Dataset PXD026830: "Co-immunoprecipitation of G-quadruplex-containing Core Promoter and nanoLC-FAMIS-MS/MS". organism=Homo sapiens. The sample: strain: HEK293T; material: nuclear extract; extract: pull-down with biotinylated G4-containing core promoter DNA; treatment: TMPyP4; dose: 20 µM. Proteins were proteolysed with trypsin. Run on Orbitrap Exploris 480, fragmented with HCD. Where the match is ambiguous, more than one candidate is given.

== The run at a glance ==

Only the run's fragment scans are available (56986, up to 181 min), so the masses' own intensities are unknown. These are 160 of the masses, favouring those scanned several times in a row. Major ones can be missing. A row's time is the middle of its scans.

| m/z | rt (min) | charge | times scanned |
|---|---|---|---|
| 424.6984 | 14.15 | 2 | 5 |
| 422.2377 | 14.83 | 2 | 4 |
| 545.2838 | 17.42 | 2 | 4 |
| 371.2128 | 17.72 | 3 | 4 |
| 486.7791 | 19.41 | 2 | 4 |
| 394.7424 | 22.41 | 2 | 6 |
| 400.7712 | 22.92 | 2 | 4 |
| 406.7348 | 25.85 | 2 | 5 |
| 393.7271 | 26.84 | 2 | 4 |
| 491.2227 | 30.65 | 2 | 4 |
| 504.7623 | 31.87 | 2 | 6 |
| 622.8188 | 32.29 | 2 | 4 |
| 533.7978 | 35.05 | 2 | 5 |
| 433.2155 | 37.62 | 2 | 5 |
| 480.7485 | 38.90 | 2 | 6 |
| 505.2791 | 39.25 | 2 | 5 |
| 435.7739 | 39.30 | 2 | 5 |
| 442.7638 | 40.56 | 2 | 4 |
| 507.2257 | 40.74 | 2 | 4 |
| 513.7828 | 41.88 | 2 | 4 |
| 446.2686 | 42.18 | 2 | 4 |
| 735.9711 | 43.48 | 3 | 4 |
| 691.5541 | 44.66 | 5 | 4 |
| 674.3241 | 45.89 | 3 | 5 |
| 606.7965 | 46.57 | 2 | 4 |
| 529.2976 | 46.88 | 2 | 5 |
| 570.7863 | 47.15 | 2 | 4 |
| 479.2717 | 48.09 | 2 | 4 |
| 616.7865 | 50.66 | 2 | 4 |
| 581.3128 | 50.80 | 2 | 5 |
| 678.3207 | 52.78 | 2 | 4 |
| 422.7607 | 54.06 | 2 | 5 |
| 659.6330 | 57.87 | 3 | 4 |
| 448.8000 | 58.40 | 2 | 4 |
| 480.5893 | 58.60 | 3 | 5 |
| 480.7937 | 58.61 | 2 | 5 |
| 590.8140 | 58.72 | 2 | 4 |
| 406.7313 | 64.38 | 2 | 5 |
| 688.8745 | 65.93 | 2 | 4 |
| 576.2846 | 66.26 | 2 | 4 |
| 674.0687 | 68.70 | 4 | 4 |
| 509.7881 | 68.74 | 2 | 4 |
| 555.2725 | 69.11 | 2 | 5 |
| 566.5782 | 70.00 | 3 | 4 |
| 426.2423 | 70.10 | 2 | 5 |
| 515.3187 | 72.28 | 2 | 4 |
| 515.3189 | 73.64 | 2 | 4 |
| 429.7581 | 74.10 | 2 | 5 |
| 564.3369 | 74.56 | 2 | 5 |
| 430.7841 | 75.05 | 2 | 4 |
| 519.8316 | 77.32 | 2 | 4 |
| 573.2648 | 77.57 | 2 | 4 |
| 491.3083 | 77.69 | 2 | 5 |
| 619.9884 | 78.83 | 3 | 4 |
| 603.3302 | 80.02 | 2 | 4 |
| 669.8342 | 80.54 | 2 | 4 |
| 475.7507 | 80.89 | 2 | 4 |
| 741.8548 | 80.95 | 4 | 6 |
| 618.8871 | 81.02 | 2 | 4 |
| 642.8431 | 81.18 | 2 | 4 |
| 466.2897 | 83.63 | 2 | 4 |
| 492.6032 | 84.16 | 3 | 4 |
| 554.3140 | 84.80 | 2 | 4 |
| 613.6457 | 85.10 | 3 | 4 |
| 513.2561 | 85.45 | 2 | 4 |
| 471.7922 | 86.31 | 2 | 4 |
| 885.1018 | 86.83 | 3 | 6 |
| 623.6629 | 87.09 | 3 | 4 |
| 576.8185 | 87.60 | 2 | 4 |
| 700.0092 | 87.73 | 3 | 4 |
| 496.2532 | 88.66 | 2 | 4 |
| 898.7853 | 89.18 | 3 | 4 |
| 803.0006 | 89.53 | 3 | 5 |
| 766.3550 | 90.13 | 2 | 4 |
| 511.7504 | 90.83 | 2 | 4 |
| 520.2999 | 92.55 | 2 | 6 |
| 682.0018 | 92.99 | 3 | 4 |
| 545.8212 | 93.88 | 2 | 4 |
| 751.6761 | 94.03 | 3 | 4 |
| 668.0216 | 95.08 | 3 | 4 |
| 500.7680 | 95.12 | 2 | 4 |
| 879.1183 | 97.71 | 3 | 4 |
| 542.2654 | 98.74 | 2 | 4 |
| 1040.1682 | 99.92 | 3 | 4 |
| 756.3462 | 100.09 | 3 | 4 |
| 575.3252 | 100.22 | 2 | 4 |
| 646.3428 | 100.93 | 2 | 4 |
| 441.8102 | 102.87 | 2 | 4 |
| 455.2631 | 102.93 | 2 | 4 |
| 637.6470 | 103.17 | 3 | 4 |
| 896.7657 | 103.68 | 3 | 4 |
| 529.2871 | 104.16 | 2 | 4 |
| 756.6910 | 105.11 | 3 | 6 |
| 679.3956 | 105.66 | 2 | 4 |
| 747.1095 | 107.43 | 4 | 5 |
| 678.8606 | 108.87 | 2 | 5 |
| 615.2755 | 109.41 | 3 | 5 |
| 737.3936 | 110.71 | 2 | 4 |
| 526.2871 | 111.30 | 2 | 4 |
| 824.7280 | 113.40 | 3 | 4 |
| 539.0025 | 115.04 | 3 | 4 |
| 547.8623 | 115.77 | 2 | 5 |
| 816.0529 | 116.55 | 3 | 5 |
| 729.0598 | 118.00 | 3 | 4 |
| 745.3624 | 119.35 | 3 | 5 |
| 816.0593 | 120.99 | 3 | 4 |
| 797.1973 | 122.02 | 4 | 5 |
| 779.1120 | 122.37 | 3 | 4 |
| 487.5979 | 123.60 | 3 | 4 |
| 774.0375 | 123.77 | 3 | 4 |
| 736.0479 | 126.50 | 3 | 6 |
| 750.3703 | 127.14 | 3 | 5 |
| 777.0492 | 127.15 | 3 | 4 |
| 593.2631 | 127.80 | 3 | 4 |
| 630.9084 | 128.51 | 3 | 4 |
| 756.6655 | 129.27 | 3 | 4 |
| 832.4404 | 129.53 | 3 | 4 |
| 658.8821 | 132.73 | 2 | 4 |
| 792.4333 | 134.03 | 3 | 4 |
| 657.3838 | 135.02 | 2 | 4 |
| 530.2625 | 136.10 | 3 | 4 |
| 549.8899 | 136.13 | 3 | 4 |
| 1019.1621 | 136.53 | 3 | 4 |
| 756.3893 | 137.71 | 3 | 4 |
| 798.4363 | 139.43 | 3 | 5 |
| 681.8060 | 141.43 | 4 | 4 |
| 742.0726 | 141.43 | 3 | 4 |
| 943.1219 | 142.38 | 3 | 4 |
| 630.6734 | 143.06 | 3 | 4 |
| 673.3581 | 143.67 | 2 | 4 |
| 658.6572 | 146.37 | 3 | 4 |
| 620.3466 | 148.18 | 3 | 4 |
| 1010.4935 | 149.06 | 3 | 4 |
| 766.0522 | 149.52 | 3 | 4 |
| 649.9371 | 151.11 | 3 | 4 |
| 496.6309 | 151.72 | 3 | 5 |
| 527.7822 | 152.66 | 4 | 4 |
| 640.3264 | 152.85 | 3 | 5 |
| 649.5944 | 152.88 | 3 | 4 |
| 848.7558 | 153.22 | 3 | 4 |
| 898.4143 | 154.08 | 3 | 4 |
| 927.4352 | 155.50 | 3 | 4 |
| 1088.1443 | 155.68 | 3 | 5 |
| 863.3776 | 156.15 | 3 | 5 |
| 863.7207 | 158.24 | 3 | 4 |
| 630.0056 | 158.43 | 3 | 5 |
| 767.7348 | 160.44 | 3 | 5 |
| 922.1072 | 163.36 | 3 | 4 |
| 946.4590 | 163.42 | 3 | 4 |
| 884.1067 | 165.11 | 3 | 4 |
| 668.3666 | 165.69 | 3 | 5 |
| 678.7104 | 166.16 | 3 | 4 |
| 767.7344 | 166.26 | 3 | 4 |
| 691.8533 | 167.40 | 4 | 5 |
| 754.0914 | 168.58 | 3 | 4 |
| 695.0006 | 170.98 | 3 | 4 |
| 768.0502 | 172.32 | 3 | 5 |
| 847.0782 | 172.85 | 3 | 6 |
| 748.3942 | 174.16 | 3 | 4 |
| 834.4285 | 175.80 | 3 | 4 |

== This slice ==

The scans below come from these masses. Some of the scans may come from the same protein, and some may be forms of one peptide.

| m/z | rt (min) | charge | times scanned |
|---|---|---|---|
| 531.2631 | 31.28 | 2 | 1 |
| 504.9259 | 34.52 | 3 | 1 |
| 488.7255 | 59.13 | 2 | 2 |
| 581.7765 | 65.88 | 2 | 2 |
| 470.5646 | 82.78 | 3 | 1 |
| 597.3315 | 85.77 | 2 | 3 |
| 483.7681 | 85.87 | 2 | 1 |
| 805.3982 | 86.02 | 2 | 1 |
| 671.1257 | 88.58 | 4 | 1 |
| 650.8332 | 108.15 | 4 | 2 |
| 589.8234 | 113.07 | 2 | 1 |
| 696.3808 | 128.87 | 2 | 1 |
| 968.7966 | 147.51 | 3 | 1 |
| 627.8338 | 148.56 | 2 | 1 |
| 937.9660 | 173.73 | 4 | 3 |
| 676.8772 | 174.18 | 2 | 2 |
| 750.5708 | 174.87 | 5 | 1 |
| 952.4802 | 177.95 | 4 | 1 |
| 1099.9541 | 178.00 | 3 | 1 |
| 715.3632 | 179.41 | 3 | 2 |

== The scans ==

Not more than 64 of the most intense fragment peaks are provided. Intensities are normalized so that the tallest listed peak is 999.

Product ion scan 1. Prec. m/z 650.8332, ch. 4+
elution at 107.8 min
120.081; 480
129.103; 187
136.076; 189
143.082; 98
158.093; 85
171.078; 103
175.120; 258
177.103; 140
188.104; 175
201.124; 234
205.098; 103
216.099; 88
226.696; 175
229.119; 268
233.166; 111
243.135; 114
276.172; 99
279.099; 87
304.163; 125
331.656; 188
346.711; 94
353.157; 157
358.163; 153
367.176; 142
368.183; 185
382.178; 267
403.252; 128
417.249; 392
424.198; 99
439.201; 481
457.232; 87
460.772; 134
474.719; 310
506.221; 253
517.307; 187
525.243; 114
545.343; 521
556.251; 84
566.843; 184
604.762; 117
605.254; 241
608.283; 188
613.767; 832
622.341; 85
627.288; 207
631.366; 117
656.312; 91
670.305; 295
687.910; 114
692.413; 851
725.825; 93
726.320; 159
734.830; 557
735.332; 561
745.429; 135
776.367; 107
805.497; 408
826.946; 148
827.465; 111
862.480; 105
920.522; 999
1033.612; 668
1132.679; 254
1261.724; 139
Fragment annotation:
m/z 120.08: F immonium
m/z 136.08: Y immonium
m/z 158.09: y1-17
m/z 175.12: y1
m/z 188.10: a2
m/z 201.12: int DL-28
m/z 216.10: b2
m/z 229.12: int DL
m/z 243.14: int LE
m/z 276.17: int FK
m/z 279.10: int YD
m/z 304.16: y2
m/z 346.71: y5^2
m/z 353.16: b3
m/z 358.16: int DLE
m/z 382.18: b7^2
m/z 403.25: y6^2
m/z 417.25: y3
m/z 424.20: b4
m/z 439.20: b8^2
m/z 457.23: int DLEV
m/z 460.77: y7^2
m/z 474.72: b9^2
m/z 517.31: y8^2
m/z 525.24: b5
m/z 545.34: y4
m/z 556.25: b10^2
m/z 566.84: y9^2
m/z 604.76: b11-18^2
m/z 605.25: b11-17^2
m/z 608.28: b6-18
m/z 613.77: b11^2
m/z 631.37: y10^2
m/z 670.31: b12^2
m/z 687.91: y11^2
m/z 692.41: y5
m/z 725.83: b13-18^2
m/z 726.32: b13-17^2
m/z 734.83: b13^2
m/z 735.33: b13^2+i
m/z 745.43: y12^2
m/z 805.50: y6
m/z 826.95: y13^2
m/z 862.48: y14^2
m/z 920.52: y7
m/z 1033.61: y8
m/z 1132.68: y9
m/z 1261.72: y10
Interpretation: NTHATTHNAYDLEVIDIFKIER (confidence 0.99)

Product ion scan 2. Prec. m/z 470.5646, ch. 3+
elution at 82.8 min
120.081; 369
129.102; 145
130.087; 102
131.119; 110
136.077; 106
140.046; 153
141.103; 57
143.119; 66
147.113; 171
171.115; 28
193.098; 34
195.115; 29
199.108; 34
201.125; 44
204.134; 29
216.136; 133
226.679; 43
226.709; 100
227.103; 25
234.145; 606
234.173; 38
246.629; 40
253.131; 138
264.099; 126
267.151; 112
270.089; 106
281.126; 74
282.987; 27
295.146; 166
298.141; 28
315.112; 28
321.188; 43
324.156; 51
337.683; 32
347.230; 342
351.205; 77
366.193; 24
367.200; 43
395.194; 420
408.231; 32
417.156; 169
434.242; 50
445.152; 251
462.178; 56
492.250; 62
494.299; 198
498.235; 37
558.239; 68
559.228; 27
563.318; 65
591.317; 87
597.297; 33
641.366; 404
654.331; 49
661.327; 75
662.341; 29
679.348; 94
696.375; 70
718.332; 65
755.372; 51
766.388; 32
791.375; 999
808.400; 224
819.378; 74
Fragment annotation:
m/z 120.08: F immonium
m/z 129.10: y1-18
m/z 130.09: y1-17
m/z 136.08: Y immonium
m/z 147.11: y1
m/z 195.12: b2
m/z 204.13: y2
m/z 298.14: int PEA
m/z 324.16: b3
m/z 351.21: y3
m/z 367.20: a4
m/z 395.19: b4
m/z 434.24: y4-64
m/z 492.25: b5
m/z 498.24: y4
m/z 591.32: b6
m/z 654.33: y6-64
m/z 718.33: y6
m/z 755.37: y7-64
m/z 819.38: y7
Interpretation: PPEAPVTGYM[+15.9949]FGK (confidence 0.99)

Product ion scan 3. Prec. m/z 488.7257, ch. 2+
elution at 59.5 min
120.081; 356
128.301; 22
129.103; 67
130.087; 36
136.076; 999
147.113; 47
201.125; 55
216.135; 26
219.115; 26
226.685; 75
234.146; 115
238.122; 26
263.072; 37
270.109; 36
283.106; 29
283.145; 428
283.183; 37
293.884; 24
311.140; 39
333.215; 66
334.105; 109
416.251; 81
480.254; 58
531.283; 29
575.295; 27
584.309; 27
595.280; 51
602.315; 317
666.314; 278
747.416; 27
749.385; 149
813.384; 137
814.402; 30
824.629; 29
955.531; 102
Fragment annotation:
m/z 120.08: F immonium
m/z 129.10: y1-18
m/z 130.09: y1-17
m/z 136.08: Y immonium
m/z 147.11: y1
m/z 216.14: y2-18
m/z 219.12: int FA
m/z 234.15: y2
m/z 263.07: int DM[+15.9949]
m/z 283.15: a2
m/z 311.14: b2
m/z 333.22: y3
m/z 416.25: y4-64
m/z 480.25: y4
m/z 531.28: y5-64
m/z 595.28: y5
m/z 602.32: y6-64
m/z 666.31: y6
m/z 749.39: y7-64
m/z 813.38: y7
Interpretation: YFADM[+15.9949]VSK (confidence 0.99)

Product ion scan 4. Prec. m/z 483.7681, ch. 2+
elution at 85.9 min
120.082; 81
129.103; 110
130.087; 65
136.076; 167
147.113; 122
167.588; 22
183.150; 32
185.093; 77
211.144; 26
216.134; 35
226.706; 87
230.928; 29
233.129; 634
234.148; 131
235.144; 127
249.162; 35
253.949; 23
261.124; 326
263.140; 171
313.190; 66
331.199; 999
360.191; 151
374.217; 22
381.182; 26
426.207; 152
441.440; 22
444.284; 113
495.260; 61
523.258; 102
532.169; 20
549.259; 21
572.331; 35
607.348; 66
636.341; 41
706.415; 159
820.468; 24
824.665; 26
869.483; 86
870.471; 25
Fragment annotation:
m/z 129.10: y1-18
m/z 130.09: y1-17
m/z 136.08: Y immonium
m/z 147.11: y1
m/z 183.15: int IP-28
m/z 185.09: int PS
m/z 211.14: int IP
m/z 216.13: y2-18
m/z 233.13: a2
m/z 234.15: y2
m/z 235.14: int YV-28
m/z 261.12: b2
m/z 263.14: int YV
m/z 313.19: y3-18
m/z 331.20: y3
m/z 360.19: b3
m/z 426.21: int YVY
m/z 444.28: y4
m/z 495.26: a4
m/z 523.26: b4
m/z 607.35: y5
m/z 636.34: b5
m/z 706.42: y6
m/z 869.48: y7
Interpretation: PYVYIPSK (confidence 0.99)

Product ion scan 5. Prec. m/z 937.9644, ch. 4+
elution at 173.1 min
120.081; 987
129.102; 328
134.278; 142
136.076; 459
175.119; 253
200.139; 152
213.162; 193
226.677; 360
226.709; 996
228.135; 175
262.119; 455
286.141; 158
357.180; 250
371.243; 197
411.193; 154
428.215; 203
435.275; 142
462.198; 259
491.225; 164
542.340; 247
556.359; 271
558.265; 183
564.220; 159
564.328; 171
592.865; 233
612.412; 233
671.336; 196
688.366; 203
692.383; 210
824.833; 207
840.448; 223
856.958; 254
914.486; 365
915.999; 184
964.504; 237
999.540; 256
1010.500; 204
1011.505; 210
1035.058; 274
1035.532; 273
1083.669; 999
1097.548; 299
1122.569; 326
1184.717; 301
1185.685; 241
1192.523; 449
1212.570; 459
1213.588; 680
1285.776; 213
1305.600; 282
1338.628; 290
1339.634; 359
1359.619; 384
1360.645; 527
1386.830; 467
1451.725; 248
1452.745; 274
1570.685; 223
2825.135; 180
Fragment annotation:
m/z 120.08: F immonium
m/z 136.08: Y immonium
m/z 175.12: y1
m/z 200.14: a2
m/z 213.16: int LV
m/z 228.14: b2
m/z 286.14: int AVD
m/z 357.18: b3
m/z 371.24: y3
m/z 411.19: b4-17
m/z 428.22: b4
m/z 462.20: int NEAF
m/z 542.34: y10^2
m/z 556.36: y5
m/z 558.27: b5-17
m/z 592.87: y11^2
m/z 671.34: b6-17
m/z 688.37: b6
m/z 856.96: y15^2
m/z 914.49: y16^2
m/z 999.54: y18^2
m/z 1035.06: y19^2
m/z 1083.67: y10
m/z 1184.72: y11
m/z 1285.78: y12
m/z 1386.83: y13
Interpretation: INEAFIEM[+15.9949]ATTEDAQAAVDYYTTTPALVFGKPVR (confidence 0.90)

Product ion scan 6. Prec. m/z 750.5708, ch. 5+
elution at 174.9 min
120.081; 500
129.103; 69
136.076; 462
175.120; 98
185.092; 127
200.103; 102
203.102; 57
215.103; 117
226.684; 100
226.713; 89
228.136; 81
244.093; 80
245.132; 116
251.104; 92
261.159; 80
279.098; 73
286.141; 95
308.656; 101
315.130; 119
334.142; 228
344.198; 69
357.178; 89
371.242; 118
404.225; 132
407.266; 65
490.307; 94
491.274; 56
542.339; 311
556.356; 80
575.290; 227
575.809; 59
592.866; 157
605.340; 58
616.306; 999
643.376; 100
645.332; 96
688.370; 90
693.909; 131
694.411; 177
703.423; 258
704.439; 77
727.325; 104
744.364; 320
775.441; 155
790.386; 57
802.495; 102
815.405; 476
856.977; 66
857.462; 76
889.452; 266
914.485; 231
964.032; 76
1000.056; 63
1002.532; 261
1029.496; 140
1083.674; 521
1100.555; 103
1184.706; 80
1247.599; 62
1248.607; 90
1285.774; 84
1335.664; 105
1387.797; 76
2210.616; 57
The same neutral mass as scan 5, in a different charge state, but 2 min later. Recurring here: scan 5's y5, y10, y10^2, y11, y11^2, y12, y15^2 and y16^2.
Fragment annotation:
m/z 120.08: F immonium
m/z 136.08: Y immonium
m/z 175.12: y1
m/z 185.09: int TT-18
m/z 200.10: int AQ
m/z 203.10: int TT
m/z 215.10: int VD
m/z 228.14: b2
m/z 244.09: int NE
m/z 251.10: int DY-28
m/z 261.16: int FI
m/z 279.10: int DY
m/z 286.14: int AVD
m/z 315.13: int NEA
m/z 357.18: b3
m/z 371.24: y3
m/z 542.34: y10^2
m/z 556.36: y5
m/z 575.29: b5
m/z 592.87: y11^2
m/z 643.38: y12^2
m/z 688.37: b6
m/z 693.91: y13^2
m/z 694.41: y13^2+i
m/z 703.42: y6
m/z 775.44: y14^2
m/z 802.50: y7
m/z 856.98: y15^2
m/z 914.49: y16^2
m/z 964.03: y17^2
m/z 1083.67: y10
m/z 1184.71: y11
m/z 1285.77: y12
Interpretation: INEAFIEM[+15.9949]ATTEDAQAAVDYYTTTPALVFGKPVR (confidence 0.99)
Further peaks fit a co-eluting peptide: MLIAM[+15.9949]VDVIFADVAQPDQTR [z=3] - b2 245.13, y3 404.23, y5 616.31, y6 744.36, b7 790.39, y7 815.41, b8 889.45, y9 1029.50, y11 1247.60

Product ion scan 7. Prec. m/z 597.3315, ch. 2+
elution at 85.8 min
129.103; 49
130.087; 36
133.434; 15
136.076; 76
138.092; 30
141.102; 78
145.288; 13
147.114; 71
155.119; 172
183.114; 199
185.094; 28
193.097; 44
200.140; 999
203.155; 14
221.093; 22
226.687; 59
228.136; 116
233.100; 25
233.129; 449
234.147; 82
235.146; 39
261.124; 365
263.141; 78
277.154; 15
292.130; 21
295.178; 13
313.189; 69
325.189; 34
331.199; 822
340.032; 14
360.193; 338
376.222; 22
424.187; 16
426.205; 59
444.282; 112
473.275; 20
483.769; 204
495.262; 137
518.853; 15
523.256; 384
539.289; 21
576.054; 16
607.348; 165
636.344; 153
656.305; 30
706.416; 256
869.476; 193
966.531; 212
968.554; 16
Compared with scan 4, this peptide measures about 227.13 Da heavier. The peaks in common include that scan's y1, y2, y3, y4, y5, y6 and y7.
Fragment annotation:
m/z 129.10: y1-18
m/z 130.09: y1-17
m/z 136.08: Y immonium
m/z 147.11: y1
m/z 185.09: int PS
m/z 200.14: a2
m/z 228.14: b2
m/z 233.13: int PY-28
m/z 234.15: y2
m/z 235.15: int YV-28
m/z 261.12: int PY
m/z 263.14: int YV
m/z 277.15: int YI
m/z 313.19: y3-18
m/z 325.19: b3
m/z 331.20: y3
m/z 360.19: int PYV
m/z 376.22: int VYI
m/z 426.21: int YVY
m/z 444.28: y4
m/z 473.28: int LPYV
m/z 483.77: y8^2
m/z 523.26: int PYVY
m/z 539.29: int YVYI
m/z 607.35: y5
m/z 636.34: int PYVYI
m/z 706.42: y6
m/z 869.48: y7
m/z 966.53: y8
Interpretation: NLPYVYIPSK (confidence 0.99)

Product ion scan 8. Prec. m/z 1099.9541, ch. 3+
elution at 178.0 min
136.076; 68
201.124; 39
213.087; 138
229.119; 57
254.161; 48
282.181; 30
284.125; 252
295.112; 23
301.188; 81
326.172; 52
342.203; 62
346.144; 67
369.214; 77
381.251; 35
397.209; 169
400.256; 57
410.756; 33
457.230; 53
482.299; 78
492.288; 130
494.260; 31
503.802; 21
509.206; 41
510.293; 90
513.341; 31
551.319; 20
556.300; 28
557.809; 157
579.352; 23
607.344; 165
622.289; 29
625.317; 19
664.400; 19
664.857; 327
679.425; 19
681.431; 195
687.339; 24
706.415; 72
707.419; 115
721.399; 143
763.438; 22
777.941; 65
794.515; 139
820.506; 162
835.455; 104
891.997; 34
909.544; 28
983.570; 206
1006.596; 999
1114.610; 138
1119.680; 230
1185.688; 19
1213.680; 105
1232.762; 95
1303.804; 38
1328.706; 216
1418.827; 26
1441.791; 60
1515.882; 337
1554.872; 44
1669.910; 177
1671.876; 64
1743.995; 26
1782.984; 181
Fragment annotation:
m/z 136.08: Y immonium
m/z 201.12: int SL
m/z 213.09: int PD
m/z 229.12: int DL
m/z 254.16: b2
m/z 282.18: int LPA
m/z 284.13: int PDA
m/z 295.11: int YM
m/z 301.19: y3
m/z 326.17: int DLP
m/z 342.20: int DLL
m/z 346.14: int MVD
m/z 381.25: int PALV
m/z 397.21: int LPDA
m/z 400.26: y4
m/z 410.76: b8^2
m/z 457.23: int DLLD
m/z 492.29: b9^2
m/z 494.26: int PDLPA
m/z 503.80: y10^2
m/z 509.21: int YMVD
m/z 510.29: int PDALL
m/z 513.34: y5
m/z 551.32: int PGPSLV
m/z 557.81: b10^2
m/z 607.34: b11^2
m/z 664.40: y7-17
m/z 664.86: b12^2
m/z 679.43: a7
m/z 681.43: y7
m/z 707.42: b7
m/z 721.40: b13^2
m/z 777.94: b14^2
m/z 794.52: y8
m/z 820.51: b8
m/z 835.46: b15^2
m/z 892.00: b16^2
m/z 909.54: y9
m/z 983.57: b9
m/z 1006.60: y10
m/z 1114.61: b10
m/z 1119.68: y11
m/z 1185.69: a11
m/z 1213.68: b11
m/z 1232.76: y12
m/z 1303.80: y13
m/z 1328.71: b12
m/z 1418.83: y14
m/z 1441.79: b13
m/z 1515.88: y15
m/z 1554.87: b14
m/z 1669.91: b15
m/z 1744.00: y17
m/z 1782.98: b16
Interpretation: RPGPSLVLYMVDLLDLPDALLPDLPALVGPK (confidence 0.99)

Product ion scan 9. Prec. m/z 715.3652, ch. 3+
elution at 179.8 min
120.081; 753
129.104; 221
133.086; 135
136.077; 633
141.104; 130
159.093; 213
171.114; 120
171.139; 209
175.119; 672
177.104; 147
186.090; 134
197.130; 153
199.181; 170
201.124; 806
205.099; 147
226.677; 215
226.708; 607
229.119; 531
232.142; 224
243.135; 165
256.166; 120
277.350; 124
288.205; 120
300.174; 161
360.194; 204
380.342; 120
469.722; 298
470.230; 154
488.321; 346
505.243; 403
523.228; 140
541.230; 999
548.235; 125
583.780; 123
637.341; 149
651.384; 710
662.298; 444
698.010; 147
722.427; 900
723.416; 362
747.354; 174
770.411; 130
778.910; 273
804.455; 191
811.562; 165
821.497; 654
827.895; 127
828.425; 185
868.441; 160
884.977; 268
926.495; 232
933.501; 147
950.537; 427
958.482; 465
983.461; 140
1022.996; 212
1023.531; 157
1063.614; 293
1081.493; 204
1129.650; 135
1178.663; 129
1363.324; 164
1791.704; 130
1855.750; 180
Fragment annotation:
m/z 136.08: Y immonium
m/z 171.11: int VA
m/z 175.12: y1
m/z 201.12: a2
m/z 229.12: b2
m/z 243.14: int IE
m/z 288.21: y2
m/z 488.32: y4
m/z 651.38: y5
m/z 722.43: y6
m/z 804.46: y7-17
m/z 821.50: y7
m/z 828.43: y14^2
m/z 884.98: y15^2
m/z 926.50: y16-64^2
m/z 933.50: y8-17
m/z 950.54: y8
m/z 958.48: y16^2
m/z 1023.00: y17^2
m/z 1063.61: y9
m/z 1081.49: b9
m/z 1178.66: y10
Interpretation: VEM[+15.9949]LDNLLDIEVAYSLLR and a sodium ion in place of a proton (+21.982 Da), position not fixed by the fragments (confidence 0.90)

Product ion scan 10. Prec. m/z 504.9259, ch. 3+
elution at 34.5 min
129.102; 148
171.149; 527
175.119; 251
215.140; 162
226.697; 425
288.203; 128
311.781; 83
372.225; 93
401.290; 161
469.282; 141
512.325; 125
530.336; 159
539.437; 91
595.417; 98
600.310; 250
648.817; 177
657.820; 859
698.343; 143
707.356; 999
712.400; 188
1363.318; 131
Fragment annotation:
m/z 171.15: a2
m/z 175.12: y1
m/z 288.20: y2
m/z 401.29: y3
m/z 512.33: y4-18
m/z 530.34: y4
m/z 600.31: y10^2
m/z 648.82: y11-18^2
m/z 657.82: y11^2
m/z 698.34: y12-18^2
m/z 707.36: y12^2
m/z 712.40: y6
Interpretation: VVDRDSEE[-18.0106]AEIIR (confidence 0.40); else VVDRDSEEAE[-18.0106]IIR (confidence 0.20); else VVDRDS[-18.0106]EEAEIIR (confidence 0.10); else VVDRD[-18.0106]SEEAEIIR (confidence 0.10)
These differ only in where the modification sits.

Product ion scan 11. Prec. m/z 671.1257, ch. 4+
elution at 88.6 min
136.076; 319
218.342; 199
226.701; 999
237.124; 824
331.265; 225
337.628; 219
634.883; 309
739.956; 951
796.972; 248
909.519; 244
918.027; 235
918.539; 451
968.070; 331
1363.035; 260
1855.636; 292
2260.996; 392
Fragment annotation:
m/z 136.08: Y immonium
m/z 237.12: a2
m/z 634.88: y11^2
m/z 739.96: y13^2
m/z 796.97: y14^2
m/z 909.52: y16-17^2
m/z 918.03: y16^2
Interpretation: TYQELLVNQNPIAQPLASRRLTR (confidence 0.60)

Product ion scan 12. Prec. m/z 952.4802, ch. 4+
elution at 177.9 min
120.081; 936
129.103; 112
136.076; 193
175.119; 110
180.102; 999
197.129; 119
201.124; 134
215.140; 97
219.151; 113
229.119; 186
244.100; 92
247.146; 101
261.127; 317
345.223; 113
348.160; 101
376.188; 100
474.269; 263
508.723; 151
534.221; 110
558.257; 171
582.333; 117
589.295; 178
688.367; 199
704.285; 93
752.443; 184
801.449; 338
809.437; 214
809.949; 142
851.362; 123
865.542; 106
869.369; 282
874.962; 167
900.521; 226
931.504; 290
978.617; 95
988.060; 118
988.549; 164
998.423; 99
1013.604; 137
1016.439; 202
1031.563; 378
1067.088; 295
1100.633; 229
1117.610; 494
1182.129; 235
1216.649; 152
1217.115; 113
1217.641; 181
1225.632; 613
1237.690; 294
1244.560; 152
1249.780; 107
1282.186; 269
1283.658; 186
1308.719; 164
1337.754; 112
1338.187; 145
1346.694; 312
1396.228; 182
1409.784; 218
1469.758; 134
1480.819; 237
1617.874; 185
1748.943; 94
Fragment annotation:
m/z 120.08: F immonium
m/z 175.12: y1
m/z 197.13: b2-64
m/z 201.12: int LS
m/z 219.15: int FV-28
m/z 229.12: int VE
m/z 247.15: int FV
m/z 261.13: b2
m/z 345.22: y3
m/z 348.16: b3
m/z 376.19: int FVE
m/z 474.27: y4
m/z 534.22: b5
m/z 589.30: y5
m/z 688.37: y6
m/z 704.29: b7-18
m/z 801.45: y7
m/z 809.44: y15^2
m/z 851.36: b8-18
m/z 869.37: b8
m/z 874.96: y16^2
m/z 900.52: y8
m/z 931.50: y17^2
m/z 988.06: y18^2
m/z 998.42: b9-18
m/z 1013.60: y9
m/z 1016.44: b9
m/z 1031.56: y19^2
m/z 1067.09: y20^2
m/z 1100.63: y10
m/z 1117.61: y21^2
m/z 1182.13: y22^2
m/z 1216.65: y23-18^2
m/z 1217.12: y23-17^2
m/z 1225.63: y23^2
m/z 1237.69: y11
m/z 1244.56: b11
m/z 1282.19: y24^2
m/z 1308.72: y12
m/z 1338.19: y25-17^2
m/z 1346.69: y25^2
m/z 1396.23: y26^2
m/z 1409.78: y13
m/z 1469.76: y27^2
m/z 1480.82: y14
m/z 1617.87: y15
m/z 1748.94: y16
Interpretation: IM[+15.9949]SGESTFFVELSETASILMHATAHSLVLVDELGR (confidence 0.99)

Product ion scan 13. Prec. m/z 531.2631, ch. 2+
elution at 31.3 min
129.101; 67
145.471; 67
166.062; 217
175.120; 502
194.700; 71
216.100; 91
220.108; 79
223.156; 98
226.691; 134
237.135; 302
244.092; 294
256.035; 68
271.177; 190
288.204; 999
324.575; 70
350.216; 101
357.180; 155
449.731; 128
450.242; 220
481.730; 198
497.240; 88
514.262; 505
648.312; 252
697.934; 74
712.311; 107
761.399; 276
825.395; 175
Fragment annotation:
m/z 175.12: y1
m/z 237.14: b2
m/z 350.22: b3
m/z 449.73: y7-64^2
m/z 450.24: y3
m/z 481.73: y7^2
m/z 648.31: y5-64
m/z 712.31: y5
m/z 761.40: y6-64
m/z 825.40: y6
Interpretation: VHIM[+15.9949]DFQR (confidence 0.99)

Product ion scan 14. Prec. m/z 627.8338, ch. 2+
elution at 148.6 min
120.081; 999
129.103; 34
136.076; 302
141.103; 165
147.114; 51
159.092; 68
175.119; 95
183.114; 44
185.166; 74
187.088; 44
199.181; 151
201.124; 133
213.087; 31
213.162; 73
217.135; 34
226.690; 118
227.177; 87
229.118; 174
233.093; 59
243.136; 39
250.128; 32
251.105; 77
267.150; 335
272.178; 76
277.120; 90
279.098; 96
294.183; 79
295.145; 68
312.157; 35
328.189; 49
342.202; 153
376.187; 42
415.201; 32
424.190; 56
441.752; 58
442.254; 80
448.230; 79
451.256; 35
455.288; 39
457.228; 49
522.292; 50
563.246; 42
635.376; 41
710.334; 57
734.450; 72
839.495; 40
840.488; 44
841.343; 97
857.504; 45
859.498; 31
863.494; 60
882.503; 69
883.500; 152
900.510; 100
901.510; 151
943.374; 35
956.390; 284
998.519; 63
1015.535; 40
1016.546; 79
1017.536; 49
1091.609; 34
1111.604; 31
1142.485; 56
Fragment annotation:
m/z 120.08: F immonium
m/z 129.10: y1-18
m/z 136.08: Y immonium
m/z 147.11: y1
m/z 251.11: a2
m/z 279.10: b2
m/z 294.18: y2
m/z 328.19: int VID
m/z 342.20: int LEV
m/z 376.19: int DIF
m/z 455.29: int LEVI
m/z 457.23: int DLEV
m/z 522.29: y4
m/z 635.38: y5
m/z 734.45: y6
m/z 863.49: y7
m/z 1091.61: y9
Interpretation: YDLEVIDIFK (confidence 0.98)

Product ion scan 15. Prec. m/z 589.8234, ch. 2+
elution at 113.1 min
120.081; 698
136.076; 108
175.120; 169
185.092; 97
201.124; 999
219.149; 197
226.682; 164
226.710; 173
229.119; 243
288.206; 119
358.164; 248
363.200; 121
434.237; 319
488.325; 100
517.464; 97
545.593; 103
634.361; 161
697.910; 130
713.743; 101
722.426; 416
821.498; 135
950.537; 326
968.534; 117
Relative to scan 9, the neutral mass is about 965.44 Da lighter. Shared peaks include scan 9's y1, y2, y4, y6, y7 and y8.
Fragment annotation:
m/z 136.08: Y immonium
m/z 175.12: y1
m/z 201.12: a2
m/z 229.12: b2
m/z 288.21: y2
m/z 358.16: b3
m/z 488.33: y4
m/z 634.36: y5-17
m/z 722.43: y6
m/z 821.50: y7
m/z 950.54: y8
Interpretation: DIEVAYSLLR (confidence 0.99)

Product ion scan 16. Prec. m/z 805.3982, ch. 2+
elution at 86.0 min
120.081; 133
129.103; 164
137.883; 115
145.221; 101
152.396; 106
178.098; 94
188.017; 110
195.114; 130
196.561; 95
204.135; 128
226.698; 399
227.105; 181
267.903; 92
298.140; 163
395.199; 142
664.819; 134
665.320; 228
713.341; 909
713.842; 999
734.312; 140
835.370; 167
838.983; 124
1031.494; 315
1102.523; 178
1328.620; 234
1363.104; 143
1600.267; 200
Fragment annotation:
m/z 120.08: F immonium
m/z 129.10: y1-18
m/z 204.14: y2
m/z 298.14: int PEA
m/z 664.82: y12^2
m/z 713.34: y13^2
m/z 713.84: y13^2+i
m/z 734.31: y6
m/z 835.37: y7
m/z 1031.49: y9
m/z 1102.52: y10
m/z 1328.62: y12
Interpretation: IAPPEAPVTGYM[+31.9898]FGK (confidence 0.85)

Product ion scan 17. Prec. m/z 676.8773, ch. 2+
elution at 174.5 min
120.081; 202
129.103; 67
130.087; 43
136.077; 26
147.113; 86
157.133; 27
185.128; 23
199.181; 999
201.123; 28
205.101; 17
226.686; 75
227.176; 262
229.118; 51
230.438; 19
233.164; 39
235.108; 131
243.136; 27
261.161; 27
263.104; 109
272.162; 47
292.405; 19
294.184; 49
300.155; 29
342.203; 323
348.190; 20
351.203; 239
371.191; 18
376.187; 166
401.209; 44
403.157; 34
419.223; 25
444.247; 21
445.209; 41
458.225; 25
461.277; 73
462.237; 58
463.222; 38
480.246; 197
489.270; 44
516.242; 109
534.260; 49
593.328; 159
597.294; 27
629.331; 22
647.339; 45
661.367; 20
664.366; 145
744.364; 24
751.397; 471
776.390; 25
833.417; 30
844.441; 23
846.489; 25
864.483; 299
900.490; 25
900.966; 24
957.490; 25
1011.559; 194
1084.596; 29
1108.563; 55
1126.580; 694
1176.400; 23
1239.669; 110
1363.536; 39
Fragment annotation:
m/z 120.08: F immonium
m/z 129.10: y1-18
m/z 130.09: y1-17
m/z 147.11: y1
m/z 157.13: int AL-28
m/z 185.13: int AL
m/z 199.18: a2
m/z 201.12: int LS
m/z 227.18: b2
m/z 229.12: int ID
m/z 233.16: int FL-28
m/z 235.11: int DF-28
m/z 243.14: int LE
m/z 261.16: int FL
m/z 263.10: int DF
m/z 272.16: int LSA
m/z 294.18: y2
m/z 300.16: int LEG
m/z 342.20: b3
m/z 348.19: int FLS
m/z 351.20: y3
m/z 371.19: int ALEG
m/z 376.19: int IDF
m/z 461.28: a4
m/z 462.24: y4-18
m/z 463.22: y4-17
m/z 480.25: y4
m/z 489.27: b4
m/z 593.33: y5
m/z 647.34: y6-17
m/z 664.37: y6
m/z 751.40: y7
m/z 864.48: y8
m/z 1011.56: y9
m/z 1108.56: y10-18
m/z 1126.58: y10
m/z 1239.67: y11
Interpretation: IIDFLSALEGFK (confidence 0.99)

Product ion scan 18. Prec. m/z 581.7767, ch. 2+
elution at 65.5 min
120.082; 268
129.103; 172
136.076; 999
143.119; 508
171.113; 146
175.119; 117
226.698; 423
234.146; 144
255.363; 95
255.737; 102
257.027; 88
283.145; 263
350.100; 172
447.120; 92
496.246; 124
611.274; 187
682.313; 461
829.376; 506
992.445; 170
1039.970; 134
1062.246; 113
Fragment annotation:
m/z 120.08: F immonium
m/z 129.10: y1-18
m/z 136.08: Y immonium
m/z 143.12: a2
m/z 171.11: b2
m/z 234.15: y2
m/z 350.10: int ADM[+31.9898]
m/z 496.25: y4
m/z 611.27: y5
m/z 682.31: y6
m/z 829.38: y7
m/z 992.45: y8
Interpretation: GIYFADM[+31.9898]VSK (confidence 0.85)

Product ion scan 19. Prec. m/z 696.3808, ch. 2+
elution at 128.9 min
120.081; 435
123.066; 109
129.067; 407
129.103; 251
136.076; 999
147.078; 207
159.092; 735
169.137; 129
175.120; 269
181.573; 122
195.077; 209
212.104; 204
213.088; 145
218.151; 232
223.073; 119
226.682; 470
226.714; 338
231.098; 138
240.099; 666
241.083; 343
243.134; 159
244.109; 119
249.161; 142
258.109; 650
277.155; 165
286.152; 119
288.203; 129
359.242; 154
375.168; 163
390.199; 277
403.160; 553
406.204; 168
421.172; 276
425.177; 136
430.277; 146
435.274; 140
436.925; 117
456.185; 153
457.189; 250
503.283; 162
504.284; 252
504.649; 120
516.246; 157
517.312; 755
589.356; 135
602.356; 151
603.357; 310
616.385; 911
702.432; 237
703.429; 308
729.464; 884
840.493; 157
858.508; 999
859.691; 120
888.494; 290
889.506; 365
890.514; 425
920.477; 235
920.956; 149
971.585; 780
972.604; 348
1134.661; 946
Fragment annotation:
m/z 136.08: Y immonium
m/z 175.12: y1
m/z 240.10: b2-18
m/z 241.08: b2-17
m/z 243.13: int LE
m/z 249.16: int YL-28
m/z 258.11: b2
m/z 277.16: int YL
m/z 288.20: y2
m/z 359.24: y3
m/z 403.16: b3-18
m/z 421.17: b3
m/z 430.28: y4
m/z 516.25: b4-18
m/z 517.31: y5
m/z 616.39: y6
m/z 729.46: y7
m/z 840.49: y8-18
m/z 858.51: y8
m/z 971.59: y9
m/z 1134.66: y10
Interpretation: EQYLELVSAALR (confidence 0.99)

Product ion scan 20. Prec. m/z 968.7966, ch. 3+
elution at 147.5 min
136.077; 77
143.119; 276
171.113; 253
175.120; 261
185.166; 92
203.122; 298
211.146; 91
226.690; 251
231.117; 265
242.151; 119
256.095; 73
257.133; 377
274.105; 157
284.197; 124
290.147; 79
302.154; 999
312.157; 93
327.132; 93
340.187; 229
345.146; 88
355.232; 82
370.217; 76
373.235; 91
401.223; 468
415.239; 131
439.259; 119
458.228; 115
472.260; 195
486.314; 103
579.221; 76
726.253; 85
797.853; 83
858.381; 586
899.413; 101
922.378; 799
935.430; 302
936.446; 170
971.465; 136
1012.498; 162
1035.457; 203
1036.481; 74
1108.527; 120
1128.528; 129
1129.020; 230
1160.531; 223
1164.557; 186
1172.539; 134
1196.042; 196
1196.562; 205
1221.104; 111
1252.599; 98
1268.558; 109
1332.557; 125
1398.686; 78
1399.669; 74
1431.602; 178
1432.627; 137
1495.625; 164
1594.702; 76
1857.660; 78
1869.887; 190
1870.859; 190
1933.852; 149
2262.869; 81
Fragment annotation:
m/z 136.08: Y immonium
m/z 143.12: a2
m/z 171.11: b2
m/z 175.12: y1
m/z 203.12: int MV-28
m/z 211.15: int LP
m/z 231.12: int MV
m/z 242.15: int LAG
m/z 256.10: int GDT-18
m/z 274.11: int GDT
m/z 284.20: int VLA
m/z 290.15: y2
m/z 302.15: b3
m/z 340.19: int PIE
m/z 401.22: b4
m/z 415.24: int MVLA
m/z 439.26: int PIEV
m/z 579.22: y4
m/z 726.25: y5
m/z 797.85: y12^2
m/z 858.38: y7-64
m/z 922.38: y7
m/z 971.47: y8-64
m/z 1035.46: y8
m/z 1108.53: y9-64
m/z 1128.53: y19-64^2
m/z 1160.53: y19^2
m/z 1172.54: y9
m/z 1196.04: y20^2
m/z 1252.60: y21^2
m/z 1268.56: y10-64
m/z 1332.56: y10
m/z 1495.63: y11
m/z 1594.70: y12
m/z 1869.89: b17
m/z 1933.85: y15
Interpretation: GIMVLAGDTLPIEVYC[+57.0215]HLPVM[+15.9949]C[+57.0215]EDR (confidence 0.99)

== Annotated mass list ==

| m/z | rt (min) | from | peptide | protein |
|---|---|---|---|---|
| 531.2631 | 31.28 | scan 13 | VHIM[+15.9949]DFQR | MATR3 |
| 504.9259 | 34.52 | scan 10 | VVDRDSEE[-18.0106]AEIIR (only a guess) | PARP1, if the peptide is right |
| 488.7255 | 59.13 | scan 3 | YFADM[+15.9949]VSK | PARP1 |
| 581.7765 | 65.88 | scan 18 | GIYFADM[+31.9898]VSK | PARP1 |
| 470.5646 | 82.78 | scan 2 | PPEAPVTGYM[+15.9949]FGK | PARP1 |
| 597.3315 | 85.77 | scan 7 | NLPYVYIPSK | NHP2 |
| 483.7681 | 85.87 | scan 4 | PYVYIPSK | NHP2 |
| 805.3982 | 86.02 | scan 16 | IAPPEAPVTGYM[+31.9898]FGK | PARP1 |
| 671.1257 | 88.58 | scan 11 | TYQELLVNQNPIAQPLASRRLTR (uncertain) | NHP2, if the peptide is right |
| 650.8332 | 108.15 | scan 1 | NTHATTHNAYDLEVIDIFKIER | PARP1 |
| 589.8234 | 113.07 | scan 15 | DIEVAYSLLR | PARP1 |
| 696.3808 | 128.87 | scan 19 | EQYLELVSAALR | NOA1 |
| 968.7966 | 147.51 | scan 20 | GIMVLAGDTLPIEVYC[+57.0215]HLPVM[+15.9949]C[+57.0215]EDR | NHP2 |
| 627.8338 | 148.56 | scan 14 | YDLEVIDIFK | PARP1 |
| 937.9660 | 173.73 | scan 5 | INEAFIEM[+15.9949]ATTEDAQAAVDYYTTTPALVFGKPVR | MATR3 |
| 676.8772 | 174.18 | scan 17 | IIDFLSALEGFK | MSH6 |
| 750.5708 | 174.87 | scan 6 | INEAFIEM[+15.9949]ATTEDAQAAVDYYTTTPALVFGKPVR | MATR3 |
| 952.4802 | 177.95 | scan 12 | IM[+15.9949]SGESTFFVELSETASILMHATAHSLVLVDELGR | MSH6 |
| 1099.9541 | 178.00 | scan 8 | RPGPSLVLYMVDLLDLPDALLPDLPALVGPK | NOA1 |
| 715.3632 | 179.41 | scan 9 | VEM[+15.9949]LDNLLDIEVAYSLLR with a sodium ion in place of a proton (+21.982 Da); the site is not settled | PARP1 |

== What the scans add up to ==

- Scans 1, 2, 3, 9, 14, 15, 16 and 18: 8 peptides of Poly [ADP-ribose] polymerase 1 (PARP1, P09874). These scans cover residues 762-779, 820-841 and 879-903 of its 1014 residues. Scan 10 may belong here too.
- Scans 4, 7 and 20: 3 peptides of H/ACA ribonucleoprotein complex subunit 2 (NHP2, Q9NX24). These scans cover residues 77-111 of its 153 residues. Scan 11 may belong here too.
- Scans 5, 6 and 13: 2 peptides of Matrin-3 (MATR3, P43243). These scans cover residues 400-407 and 434-467 of its 847 residues.
- Scans 8 and 19: 2 peptides of Nitric oxide-associated protein 1 (NOA1, Q8NC60). These scans cover residues 199-241 of its 698 residues.
- Scans 12 and 17: 2 peptides of DNA mismatch repair protein Msh6 (MSH6, P52701). These scans cover residues 855-866 and 1183-1217 of its 1360 residues.